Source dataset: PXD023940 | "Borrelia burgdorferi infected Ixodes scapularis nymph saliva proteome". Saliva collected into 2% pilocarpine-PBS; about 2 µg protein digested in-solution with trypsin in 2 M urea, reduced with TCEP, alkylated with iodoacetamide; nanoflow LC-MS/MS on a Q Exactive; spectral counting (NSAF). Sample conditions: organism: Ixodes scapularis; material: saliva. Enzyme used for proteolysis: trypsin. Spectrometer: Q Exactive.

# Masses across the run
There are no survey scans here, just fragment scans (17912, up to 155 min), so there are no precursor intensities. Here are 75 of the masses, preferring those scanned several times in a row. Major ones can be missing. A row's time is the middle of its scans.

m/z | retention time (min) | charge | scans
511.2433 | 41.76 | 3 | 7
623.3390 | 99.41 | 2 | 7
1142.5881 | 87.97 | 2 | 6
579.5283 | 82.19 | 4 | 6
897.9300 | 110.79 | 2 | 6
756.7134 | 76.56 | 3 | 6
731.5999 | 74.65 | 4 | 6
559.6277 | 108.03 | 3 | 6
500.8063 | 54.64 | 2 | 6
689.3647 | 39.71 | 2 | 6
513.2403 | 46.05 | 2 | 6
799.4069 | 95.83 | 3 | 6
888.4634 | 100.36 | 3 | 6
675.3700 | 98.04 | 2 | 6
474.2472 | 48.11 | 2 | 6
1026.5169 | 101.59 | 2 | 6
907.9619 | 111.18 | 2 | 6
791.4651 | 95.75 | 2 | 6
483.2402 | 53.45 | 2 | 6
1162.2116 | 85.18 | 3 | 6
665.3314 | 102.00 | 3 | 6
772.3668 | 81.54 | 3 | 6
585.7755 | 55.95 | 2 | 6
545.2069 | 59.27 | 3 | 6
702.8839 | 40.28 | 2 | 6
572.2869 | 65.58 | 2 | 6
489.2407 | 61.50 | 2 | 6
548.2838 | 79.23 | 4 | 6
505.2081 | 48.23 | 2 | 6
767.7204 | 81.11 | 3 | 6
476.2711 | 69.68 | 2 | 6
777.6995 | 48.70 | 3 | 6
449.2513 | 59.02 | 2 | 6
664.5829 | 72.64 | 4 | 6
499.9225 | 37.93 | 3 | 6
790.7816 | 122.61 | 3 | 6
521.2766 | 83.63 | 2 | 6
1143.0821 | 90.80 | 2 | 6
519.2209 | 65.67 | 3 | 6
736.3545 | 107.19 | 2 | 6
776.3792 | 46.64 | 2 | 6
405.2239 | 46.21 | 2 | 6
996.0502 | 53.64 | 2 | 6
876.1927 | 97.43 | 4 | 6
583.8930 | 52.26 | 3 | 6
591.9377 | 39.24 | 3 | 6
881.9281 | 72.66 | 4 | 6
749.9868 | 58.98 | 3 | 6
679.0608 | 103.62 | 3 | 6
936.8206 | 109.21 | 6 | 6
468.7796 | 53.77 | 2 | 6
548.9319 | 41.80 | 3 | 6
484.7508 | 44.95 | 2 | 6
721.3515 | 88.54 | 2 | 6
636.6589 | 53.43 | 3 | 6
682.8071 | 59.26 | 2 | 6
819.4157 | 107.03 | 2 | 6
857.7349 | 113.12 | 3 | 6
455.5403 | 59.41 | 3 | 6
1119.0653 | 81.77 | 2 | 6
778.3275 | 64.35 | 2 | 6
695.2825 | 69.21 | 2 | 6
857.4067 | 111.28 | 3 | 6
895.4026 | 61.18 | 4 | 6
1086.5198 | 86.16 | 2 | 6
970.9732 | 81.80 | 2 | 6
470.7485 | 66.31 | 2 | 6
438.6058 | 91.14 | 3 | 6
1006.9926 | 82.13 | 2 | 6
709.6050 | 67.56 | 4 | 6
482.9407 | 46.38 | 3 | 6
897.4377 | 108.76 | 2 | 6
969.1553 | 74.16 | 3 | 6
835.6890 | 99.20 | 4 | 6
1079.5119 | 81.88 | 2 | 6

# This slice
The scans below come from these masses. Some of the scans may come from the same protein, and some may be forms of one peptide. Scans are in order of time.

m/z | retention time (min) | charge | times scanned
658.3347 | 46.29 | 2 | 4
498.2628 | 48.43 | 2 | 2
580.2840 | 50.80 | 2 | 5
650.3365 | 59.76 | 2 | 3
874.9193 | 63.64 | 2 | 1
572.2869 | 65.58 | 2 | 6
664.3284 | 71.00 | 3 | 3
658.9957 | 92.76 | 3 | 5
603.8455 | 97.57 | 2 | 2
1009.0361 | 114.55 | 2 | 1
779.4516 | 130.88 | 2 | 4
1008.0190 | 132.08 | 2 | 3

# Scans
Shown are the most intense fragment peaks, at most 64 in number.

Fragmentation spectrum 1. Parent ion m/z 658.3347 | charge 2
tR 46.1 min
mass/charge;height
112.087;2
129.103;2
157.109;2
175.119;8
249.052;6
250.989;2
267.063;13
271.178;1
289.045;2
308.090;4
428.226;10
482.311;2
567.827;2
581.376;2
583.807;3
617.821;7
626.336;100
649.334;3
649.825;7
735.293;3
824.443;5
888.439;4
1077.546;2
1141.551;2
Leading candidate: RVGDC[Carbamidomethyl]M[Oxidation]PPVLR
Match confidence: high, 90%
Assignments:
- 112.087: immonium R-NH3
- 157.109: y1-H2O
- 175.119: y1
- 271.178: y2-NH3
- 428.226: b4
- 581.376: y5
- 626.336: parent-CH4SO++
- 649.334: parent-H2O++
- 649.825: parent-NH3++
- 735.293: b6
- 824.443: y7-CH4SO
- 888.439: y7
- 1077.546: b10-CH4SO
- 1141.551: b10

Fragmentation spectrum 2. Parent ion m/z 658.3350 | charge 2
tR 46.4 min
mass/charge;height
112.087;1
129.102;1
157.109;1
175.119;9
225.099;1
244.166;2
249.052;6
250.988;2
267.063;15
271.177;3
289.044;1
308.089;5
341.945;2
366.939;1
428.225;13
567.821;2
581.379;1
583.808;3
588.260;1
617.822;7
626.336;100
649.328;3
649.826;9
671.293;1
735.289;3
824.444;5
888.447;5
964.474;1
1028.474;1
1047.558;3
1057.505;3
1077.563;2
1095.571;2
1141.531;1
Same precursor as scan 1 and at about the same time. The peaks in common include scan 1's b4, b6, b10, y1, y5 and y7.
Leading candidate: RVGDC[Carbamidomethyl]M[Oxidation]PPVLR
Match confidence: very high, 99%
Assignments:
- 112.087: immonium R-NH3
- 157.109: y1-H2O
- 175.119: y1
- 271.177: y2-NH3
- 428.225: b4
- 581.379: y5
- 588.260: b5
- 626.336: parent-CH4SO++
- 649.328: parent-H2O++
- 649.826: parent-NH3++
- 671.293: b6-CH4SO
- 735.289: b6
- 824.444: y7-CH4SO
- 888.447: y7
- 964.474: b9-CH4SO
- 1028.474: b9
- 1095.571: y10-CH4SO
- 1141.531: b10

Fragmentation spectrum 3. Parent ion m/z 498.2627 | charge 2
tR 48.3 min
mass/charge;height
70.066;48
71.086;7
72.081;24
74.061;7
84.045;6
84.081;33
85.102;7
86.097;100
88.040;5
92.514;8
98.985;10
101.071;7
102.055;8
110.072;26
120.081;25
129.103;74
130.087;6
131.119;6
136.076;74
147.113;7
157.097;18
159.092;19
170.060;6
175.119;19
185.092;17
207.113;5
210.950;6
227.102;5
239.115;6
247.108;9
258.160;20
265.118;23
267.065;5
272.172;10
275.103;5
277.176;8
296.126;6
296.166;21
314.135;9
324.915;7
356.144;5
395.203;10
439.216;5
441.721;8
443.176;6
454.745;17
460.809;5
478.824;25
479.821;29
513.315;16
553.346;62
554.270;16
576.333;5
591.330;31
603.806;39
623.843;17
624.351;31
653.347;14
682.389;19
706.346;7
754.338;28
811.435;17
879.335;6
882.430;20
Leading candidate: SPEEPAIPR
Match confidence: very high, 99%
Assignments:
- 70.066: immonium P
- 84.045: immonium E-H2O
- 86.097: immonium L/I
- 102.055: immonium E
- 157.097: a2
- 175.119: y1
- 185.092: b2
- 272.172: y2
- 277.176: y5++
- 296.126: b3-H2O
- 314.135: b3
- 356.144: int. PEE
- 443.176: b4
- 454.745: y8++
- 553.346: y5
- 682.389: y6
- 706.346: b7-H2O
- 811.435: y7

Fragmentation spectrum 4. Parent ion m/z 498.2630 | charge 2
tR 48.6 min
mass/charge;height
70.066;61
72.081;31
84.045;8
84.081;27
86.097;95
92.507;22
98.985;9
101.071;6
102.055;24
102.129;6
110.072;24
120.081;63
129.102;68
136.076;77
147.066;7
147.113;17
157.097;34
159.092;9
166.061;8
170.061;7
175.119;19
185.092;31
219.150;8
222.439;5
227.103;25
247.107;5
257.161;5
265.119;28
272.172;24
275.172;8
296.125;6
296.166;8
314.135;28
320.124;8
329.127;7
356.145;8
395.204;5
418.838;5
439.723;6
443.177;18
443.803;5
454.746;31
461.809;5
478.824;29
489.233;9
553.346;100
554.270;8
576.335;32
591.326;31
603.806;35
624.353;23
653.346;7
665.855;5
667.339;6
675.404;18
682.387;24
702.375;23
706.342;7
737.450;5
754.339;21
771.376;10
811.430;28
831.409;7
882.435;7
The same precursor as scan 3 and at about the same time. The peaks in common include scan 3's b3, b4, y1, y2, y5, y6, y7 and y8++.
Leading candidate: SPEEPAIPR
Match confidence: very high, 99%
Assignments:
- 70.066: immonium P
- 84.045: immonium E-H2O
- 86.097: immonium L/I
- 102.055: immonium E
- 157.097: a2
- 175.119: y1
- 185.092: b2
- 272.172: y2
- 296.125: b3-H2O
- 314.135: b3
- 356.145: int. PEE
- 443.177: b4
- 454.746: y8++
- 553.346: y5
- 682.387: y6
- 706.342: b7-H2O
- 811.430: y7

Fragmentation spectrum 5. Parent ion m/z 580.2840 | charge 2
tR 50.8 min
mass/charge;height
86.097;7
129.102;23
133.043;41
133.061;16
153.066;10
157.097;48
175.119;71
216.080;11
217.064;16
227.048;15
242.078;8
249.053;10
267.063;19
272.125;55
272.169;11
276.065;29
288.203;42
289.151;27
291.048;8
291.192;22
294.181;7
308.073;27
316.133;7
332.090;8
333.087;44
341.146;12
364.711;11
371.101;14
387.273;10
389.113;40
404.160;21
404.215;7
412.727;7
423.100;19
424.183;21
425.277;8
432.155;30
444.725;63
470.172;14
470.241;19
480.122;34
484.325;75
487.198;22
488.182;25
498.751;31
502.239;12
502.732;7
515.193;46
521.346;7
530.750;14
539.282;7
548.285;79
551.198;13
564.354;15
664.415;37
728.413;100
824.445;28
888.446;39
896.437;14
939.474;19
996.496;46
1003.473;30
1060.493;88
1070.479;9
Compared with scan 1, the neutral mass is about 156.10 Da lighter. The peaks in common include scan 1's y1 and y7. Shifted by that mass: scan 1's b4 to 272.125 (b3 here).
Leading candidate: VGDC[Carbamidomethyl]M[Oxidation]PPVLR
Match confidence: very high, 99%
Assignments:
- 86.097: immonium L/I
- 129.102: a2
- 133.043: immonium C(cam)
- 157.097: b2
- 175.119: y1
- 272.125: b3
- 276.065: int. DC[Carbamidomethyl]
- 288.203: y2
- 291.192: y5++
- 294.181: int. PPV
- 308.073: int. C[Carbamidomethyl]M[Oxidation]
- 333.087: int. GDC[Carbamidomethyl]
- 364.711: y6++
- 387.273: y3
- 404.160: a4
- 412.727: y7-CH4SO++
- 423.100: int. DC[Carbamidomethyl]M[Oxidation]
- 432.155: b4
- 444.725: y7++
- 470.241: y8-CH4SO++
- 480.122: int. GDC[Carbamidomethyl]M[Oxidation]
- 484.325: y4
- 498.751: y9-CH4SO++
- 502.239: y8++
- 515.193: b5-CH4SO
- 530.750: y9++
- 548.285: parent-CH4SO++
- 564.354: y5-NH3
- 664.415: y6-CH4SO
- 728.413: y6
- 824.445: y7-CH4SO
- 888.446: y7
- 939.474: y8-CH4SO
- 996.496: y9-CH4SO
- 1003.473: y8
- 1060.493: y9

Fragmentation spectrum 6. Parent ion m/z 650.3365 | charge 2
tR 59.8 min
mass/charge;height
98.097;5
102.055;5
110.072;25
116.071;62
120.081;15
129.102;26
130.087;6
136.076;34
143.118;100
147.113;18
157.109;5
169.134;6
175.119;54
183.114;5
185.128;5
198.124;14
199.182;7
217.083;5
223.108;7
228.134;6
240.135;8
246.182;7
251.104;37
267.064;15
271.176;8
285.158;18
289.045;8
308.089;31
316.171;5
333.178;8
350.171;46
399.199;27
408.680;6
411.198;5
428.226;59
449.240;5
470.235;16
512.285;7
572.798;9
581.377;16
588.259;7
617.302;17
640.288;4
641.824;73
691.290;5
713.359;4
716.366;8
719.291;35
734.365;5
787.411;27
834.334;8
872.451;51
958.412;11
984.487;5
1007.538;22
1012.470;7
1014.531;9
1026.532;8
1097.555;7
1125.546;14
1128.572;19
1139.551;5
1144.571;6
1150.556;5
Compared with scan 1, the neutral mass is about 16.00 Da lighter. Recurring here: scan 1's b4, y1 and y5. Moved by the same mass: scan 1's b6 to 719.291, b10 to 1125.546, y7 to 872.451.
Leading candidate: RVGDC[Carbamidomethyl]MPPVLR
Match confidence: very high, 99%
Assignments:
- 157.109: y1-H2O
- 175.119: y1
- 271.176: y2-NH3
- 408.680: b7++
- 411.198: b4-NH3
- 428.226: b4
- 581.377: y5
- 588.259: b5
- 641.824: parent-NH3++
- 719.291: b6
- 872.451: y7
- 1012.470: b9
- 1097.555: a10
- 1125.546: b10

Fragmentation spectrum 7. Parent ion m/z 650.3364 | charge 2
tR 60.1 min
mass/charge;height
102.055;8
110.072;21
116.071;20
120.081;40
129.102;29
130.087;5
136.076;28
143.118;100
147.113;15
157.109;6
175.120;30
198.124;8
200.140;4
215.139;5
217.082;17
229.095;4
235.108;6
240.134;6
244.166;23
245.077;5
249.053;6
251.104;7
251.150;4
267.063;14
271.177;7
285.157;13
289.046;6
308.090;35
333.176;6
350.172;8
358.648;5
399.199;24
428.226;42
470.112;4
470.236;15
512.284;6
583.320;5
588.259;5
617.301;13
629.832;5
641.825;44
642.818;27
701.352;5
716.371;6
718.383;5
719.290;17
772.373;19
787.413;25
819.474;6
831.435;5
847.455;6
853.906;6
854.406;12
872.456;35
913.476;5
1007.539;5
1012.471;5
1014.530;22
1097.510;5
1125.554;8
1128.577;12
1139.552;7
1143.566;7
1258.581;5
The same precursor as scan 6 and at about the same time. Recurring here: scan 6's b4, b5, b6, b9, b10, y1 and y7.
Leading candidate: RVGDC[Carbamidomethyl]MPPVLR
Match confidence: very high, 99%
Assignments:
- 157.109: y1-H2O
- 175.120: y1
- 271.177: y2-NH3
- 428.226: b4
- 588.259: b5
- 641.825: parent-NH3++
- 719.290: b6
- 872.456: y7
- 1012.471: b9
- 1125.554: b10
- 1143.566: y10

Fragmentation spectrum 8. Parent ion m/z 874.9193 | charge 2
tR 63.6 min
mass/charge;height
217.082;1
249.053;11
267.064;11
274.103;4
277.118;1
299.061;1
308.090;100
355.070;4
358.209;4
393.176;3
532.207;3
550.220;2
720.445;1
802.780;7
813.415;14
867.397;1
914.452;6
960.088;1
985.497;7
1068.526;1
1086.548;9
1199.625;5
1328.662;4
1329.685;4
Leading candidate: SEGFELTATPTQEPNK
Match confidence: moderate, 75%
Also possible: another sequence or form, very low, 25%
Assignments:
- 217.082: b2
- 274.103: b3
- 358.209: y3
- 532.207: b5-H2O
- 550.220: b5
- 813.415: y7
- 914.452: y8
- 985.497: y9
- 1068.526: y10-H2O
- 1086.548: y10
- 1199.625: y11
- 1328.662: y12

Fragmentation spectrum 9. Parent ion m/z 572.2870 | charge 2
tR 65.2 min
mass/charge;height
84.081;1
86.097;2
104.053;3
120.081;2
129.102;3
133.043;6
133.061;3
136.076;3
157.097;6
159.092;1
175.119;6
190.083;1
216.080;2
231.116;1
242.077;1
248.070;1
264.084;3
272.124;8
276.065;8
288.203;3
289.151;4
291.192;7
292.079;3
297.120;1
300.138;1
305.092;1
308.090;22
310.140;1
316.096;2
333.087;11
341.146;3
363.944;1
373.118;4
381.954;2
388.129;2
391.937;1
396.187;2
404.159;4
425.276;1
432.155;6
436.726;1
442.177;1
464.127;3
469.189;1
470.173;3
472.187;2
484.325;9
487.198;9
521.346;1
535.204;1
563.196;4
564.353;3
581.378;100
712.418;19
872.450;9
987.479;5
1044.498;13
Against scan 5, this peptide measures about 15.99 Da lighter. Shared peaks include that scan's b2, b3, b4, y1, y2, y4 and y5++. Shifted by that mass, divided by the ion's charge: scan 5's y6 to 712.418, y7 to 872.450, y7++ to 436.726, y8 to 987.479, y9 to 1044.498.
Leading candidate: VGDC[Carbamidomethyl]MPPVLR
Match confidence: very high, 99%
Assignments:
- 86.097: immonium L/I
- 104.053: immonium M
- 129.102: a2
- 133.043: immonium C(cam)
- 157.097: b2
- 175.119: y1
- 248.070: int. DC[Carbamidomethyl]-CO
- 264.084: int. C[Carbamidomethyl]M-CO
- 272.124: b3
- 276.065: int. DC[Carbamidomethyl]
- 288.203: y2
- 291.192: y5++
- 292.079: int. C[Carbamidomethyl]M
- 333.087: int. GDC[Carbamidomethyl]
- 404.159: a4
- 432.155: b4
- 436.726: y7++
- 464.127: int. GDC[Carbamidomethyl]M
- 484.325: y4
- 535.204: a5
- 563.196: b5
- 564.353: y5-NH3
- 581.378: y5
- 712.418: y6
- 872.450: y7
- 987.479: y8
- 1044.498: y9

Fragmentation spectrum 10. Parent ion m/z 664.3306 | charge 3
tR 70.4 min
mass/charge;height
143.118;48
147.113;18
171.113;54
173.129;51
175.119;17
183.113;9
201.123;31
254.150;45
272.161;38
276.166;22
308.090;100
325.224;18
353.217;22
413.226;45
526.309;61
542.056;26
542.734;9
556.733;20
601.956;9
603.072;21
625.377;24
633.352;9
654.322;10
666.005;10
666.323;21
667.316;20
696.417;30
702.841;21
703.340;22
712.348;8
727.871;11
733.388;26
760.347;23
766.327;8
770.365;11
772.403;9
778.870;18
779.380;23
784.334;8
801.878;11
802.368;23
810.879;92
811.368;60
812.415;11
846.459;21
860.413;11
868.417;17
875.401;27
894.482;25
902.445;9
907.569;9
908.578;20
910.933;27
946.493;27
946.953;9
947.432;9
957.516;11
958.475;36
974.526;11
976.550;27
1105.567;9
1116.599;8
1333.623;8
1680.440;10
Leading candidate: VATVTDANNFM[Oxidation]DAVLHTR
Match confidence: very high, 99%
Assignments:
- 143.118: a2
- 171.113: b2
- 173.129: int. TV-CO
- 175.119: y1
- 183.113: int. TV-H2O
- 201.123: int. TV
- 254.150: b3-H2O
- 272.161: b3
- 276.166: y2
- 353.217: b4-H2O
- 413.226: y3
- 526.309: y4
- 625.377: y5
- 667.316: y11++
- 696.417: y6
- 702.841: y12++
- 703.340: y12++ M+1
- 760.347: y13++
- 801.878: y14-H2O++
- 802.368: y14-NH3++
- 810.879: y14++
- 860.413: y15++
- 868.417: b9-H2O
- 894.482: y8-CH4SO
- 910.933: y16++
- 958.475: y8
- 1333.623: y11

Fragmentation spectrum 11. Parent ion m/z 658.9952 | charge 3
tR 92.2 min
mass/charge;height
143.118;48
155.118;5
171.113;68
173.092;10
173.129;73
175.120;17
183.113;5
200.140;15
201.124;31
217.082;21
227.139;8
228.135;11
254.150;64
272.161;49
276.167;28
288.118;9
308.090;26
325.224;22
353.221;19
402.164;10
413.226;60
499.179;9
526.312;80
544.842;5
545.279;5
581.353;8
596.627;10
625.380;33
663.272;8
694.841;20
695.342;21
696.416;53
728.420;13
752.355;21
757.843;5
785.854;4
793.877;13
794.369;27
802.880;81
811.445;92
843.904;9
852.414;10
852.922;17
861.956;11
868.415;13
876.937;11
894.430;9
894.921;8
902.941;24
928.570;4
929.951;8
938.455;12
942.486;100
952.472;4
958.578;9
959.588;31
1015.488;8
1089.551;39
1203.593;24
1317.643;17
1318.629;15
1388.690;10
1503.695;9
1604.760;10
Relative to scan 10, the neutral mass is about 16.01 Da lighter. The peaks in common include that scan's b2, b3, y1, y2, y3, y4, y5 and y6. Moved by the same mass, divided by the ion's charge: scan 10's y8 to 942.486, y11 to 1317.643, y12++ to 694.841, y13++ to 752.355, y14++ to 802.880.
Leading candidate: VATVTDANNFMDAVLHTR
Match confidence: very high, 99%
Assignments:
- 143.118: a2
- 171.113: b2
- 173.092: int. AT
- 173.129: int. TV-CO
- 175.120: y1
- 183.113: int. TV-H2O
- 201.124: int. TV
- 217.082: int. TD
- 254.150: b3-H2O
- 272.161: b3
- 276.167: y2
- 288.118: int. TDA
- 353.221: b4-H2O
- 402.164: int. TDAN
- 413.226: y3
- 526.312: y4
- 545.279: y9++
- 625.380: y5
- 694.841: y12++
- 695.342: y12++ M+1
- 696.416: y6
- 752.355: y13++
- 793.877: y14-H2O++
- 794.369: y14-NH3++
- 802.880: y14++
- 811.445: y7
- 843.904: y15-NH3++
- 852.414: y15++
- 852.922: y15++ M+1
- 868.415: b9-H2O
- 894.430: y16-NH3++
- 902.941: y16++
- 929.951: y17-NH3++
- 938.455: y17++
- 942.486: y8
- 1015.488: b10-H2O
- 1089.551: y9
- 1203.593: y10
- 1317.643: y11
- 1503.695: y13
- 1604.760: y14

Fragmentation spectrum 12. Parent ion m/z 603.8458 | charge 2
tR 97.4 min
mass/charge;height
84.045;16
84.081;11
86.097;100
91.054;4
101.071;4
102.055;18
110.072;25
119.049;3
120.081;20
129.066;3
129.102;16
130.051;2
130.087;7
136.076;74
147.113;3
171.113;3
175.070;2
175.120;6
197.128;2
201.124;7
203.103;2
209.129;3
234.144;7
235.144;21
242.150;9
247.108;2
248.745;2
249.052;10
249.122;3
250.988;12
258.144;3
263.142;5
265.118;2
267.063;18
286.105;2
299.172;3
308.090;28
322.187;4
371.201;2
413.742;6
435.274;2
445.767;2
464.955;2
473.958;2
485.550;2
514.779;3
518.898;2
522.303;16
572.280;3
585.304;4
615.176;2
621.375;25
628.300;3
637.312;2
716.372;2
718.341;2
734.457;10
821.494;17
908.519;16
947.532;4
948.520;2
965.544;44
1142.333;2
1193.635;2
Leading candidate: GALGSSIVSLFR
Match confidence: very high, 99%
Assignments:
- 86.097: immonium L/I
- 101.071: a2
- 120.081: immonium F
- 129.066: b2
- 171.113: int. LG
- 175.070: int. SS
- 175.120: y1
- 201.124: int. SI
- 242.150: b3
- 258.144: int. LGS
- 299.172: b4
- 322.187: y2
- 435.274: y3
- 445.767: y8-H2O++
- 522.303: y4
- 621.375: y5
- 734.457: y6
- 821.494: y7
- 908.519: y8
- 947.532: y9-H2O
- 948.520: y9-NH3
- 965.544: y9

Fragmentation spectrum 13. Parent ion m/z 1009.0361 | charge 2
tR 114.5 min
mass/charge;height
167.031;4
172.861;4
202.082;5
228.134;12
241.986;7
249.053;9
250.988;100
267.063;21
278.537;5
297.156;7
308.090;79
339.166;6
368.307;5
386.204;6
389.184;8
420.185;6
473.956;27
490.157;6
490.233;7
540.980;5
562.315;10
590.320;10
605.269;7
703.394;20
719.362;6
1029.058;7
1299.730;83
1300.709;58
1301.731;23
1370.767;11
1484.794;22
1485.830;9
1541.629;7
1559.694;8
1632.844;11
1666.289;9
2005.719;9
Leading candidate: INSAFNAPSVEAIIENLSK
Match confidence: high, 90%
Assignments:
- 228.134: b2
- 297.156: b3-H2O
- 386.204: b4
- 420.185: int. NSAF
- 590.320: y5
- 703.394: y6
- 1299.730: y12
- 1370.767: y13
- 1484.794: y14

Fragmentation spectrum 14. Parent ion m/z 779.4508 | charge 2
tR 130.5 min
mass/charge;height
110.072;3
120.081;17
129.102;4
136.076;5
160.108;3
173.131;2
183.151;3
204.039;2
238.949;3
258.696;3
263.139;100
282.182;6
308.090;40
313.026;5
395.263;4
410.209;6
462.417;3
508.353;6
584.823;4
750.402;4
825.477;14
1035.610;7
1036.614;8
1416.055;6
Leading candidate: IPALITSEPILFPF
Match confidence: very high, 99%
Assignments:
- 120.081: immonium F
- 183.151: a2
- 263.139: y2
- 282.182: b3
- 395.263: b4
- 410.209: y3
- 508.353: b5
- 825.477: b8
- 1035.610: b10
- 1036.614: b10 M+1

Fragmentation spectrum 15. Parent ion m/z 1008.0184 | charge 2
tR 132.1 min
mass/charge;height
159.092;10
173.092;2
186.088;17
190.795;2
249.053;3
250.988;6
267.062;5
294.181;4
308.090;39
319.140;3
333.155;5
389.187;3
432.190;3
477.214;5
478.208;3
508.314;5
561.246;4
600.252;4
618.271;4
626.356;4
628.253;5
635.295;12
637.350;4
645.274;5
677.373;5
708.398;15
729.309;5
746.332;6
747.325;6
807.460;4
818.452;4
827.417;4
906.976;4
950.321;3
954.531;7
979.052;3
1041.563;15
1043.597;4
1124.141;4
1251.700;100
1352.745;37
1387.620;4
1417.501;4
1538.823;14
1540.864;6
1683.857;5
Leading candidate: ANFGSWTPLSFVAETLFK
Match confidence: very high, 99%
Assignments:
- 159.092: immonium W
- 186.088: b2
- 294.181: y2
- 319.140: int. NFG
- 333.155: b3
- 432.190: int. GSWT
- 477.214: b5
- 478.208: int. FGSW
- 508.314: y4
- 626.356: y11++
- 637.350: y5
- 645.274: b6-H2O
- 708.398: y6
- 746.332: b7-H2O
- 807.460: y7
- 906.976: y16-NH3++
- 954.531: y8
- 1041.563: y9
- 1251.700: y11
- 1352.745: y12
- 1538.823: y13

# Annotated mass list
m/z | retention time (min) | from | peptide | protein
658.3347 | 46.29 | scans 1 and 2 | RVGDC[Carbamidomethyl]M[Oxidation]PPVLR | Salivary anticoagulant protein P23 (F6KSY2)
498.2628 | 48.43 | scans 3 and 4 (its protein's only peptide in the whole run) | SPEEPAIPR | Putative receptor mediating netrin-dependent axon guidance (A0A4D5RYG1) (rests on one peptide)
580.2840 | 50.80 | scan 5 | VGDC[Carbamidomethyl]M[Oxidation]PPVLR | Salivary anticoagulant protein P23 (F6KSY2)
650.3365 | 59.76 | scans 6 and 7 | RVGDC[Carbamidomethyl]MPPVLR | Salivary anticoagulant protein P23 (F6KSY2)
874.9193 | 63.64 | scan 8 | SEGFELTATPTQEPNK (uncertain) | -
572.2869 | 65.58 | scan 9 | VGDC[Carbamidomethyl]MPPVLR | Salivary anticoagulant protein P23 (F6KSY2)
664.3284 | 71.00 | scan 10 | VATVTDANNFM[Oxidation]DAVLHTR | Salivary anticoagulant protein P23 (F6KSY2)
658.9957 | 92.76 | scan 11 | VATVTDANNFMDAVLHTR | Salivary anticoagulant protein P23 (F6KSY2)
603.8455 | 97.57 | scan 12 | GALGSSIVSLFR | Dihydropteridine reductase, putative (B7QAP3)
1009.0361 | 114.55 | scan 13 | INSAFNAPSVEAIIENLSK | 3-hydroxyisobutyryl-CoA hydrolase, mitochondrial (B7Q288)
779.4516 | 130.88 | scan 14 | IPALITSEPILFPF | Salivary anticoagulant protein P23 (F6KSY2)
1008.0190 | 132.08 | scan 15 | ANFGSWTPLSFVAETLFK | Dihydropteridine reductase, putative (B7QAP3)

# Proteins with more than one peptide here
- Scans 1, 2, 5, 6, 7, 9, 10, 11 and 14: 4 peptides of Salivary anticoagulant protein P23 (F6KSY2). These scans cover residues 18-49 and 88-98 of its 222 residues.
- Scans 12 and 15: 2 peptides of Dihydropteridine reductase, putative (IscW_ISCW022552, B7QAP3). These scans cover residues 15-26 and 191-208 of its 239 residues.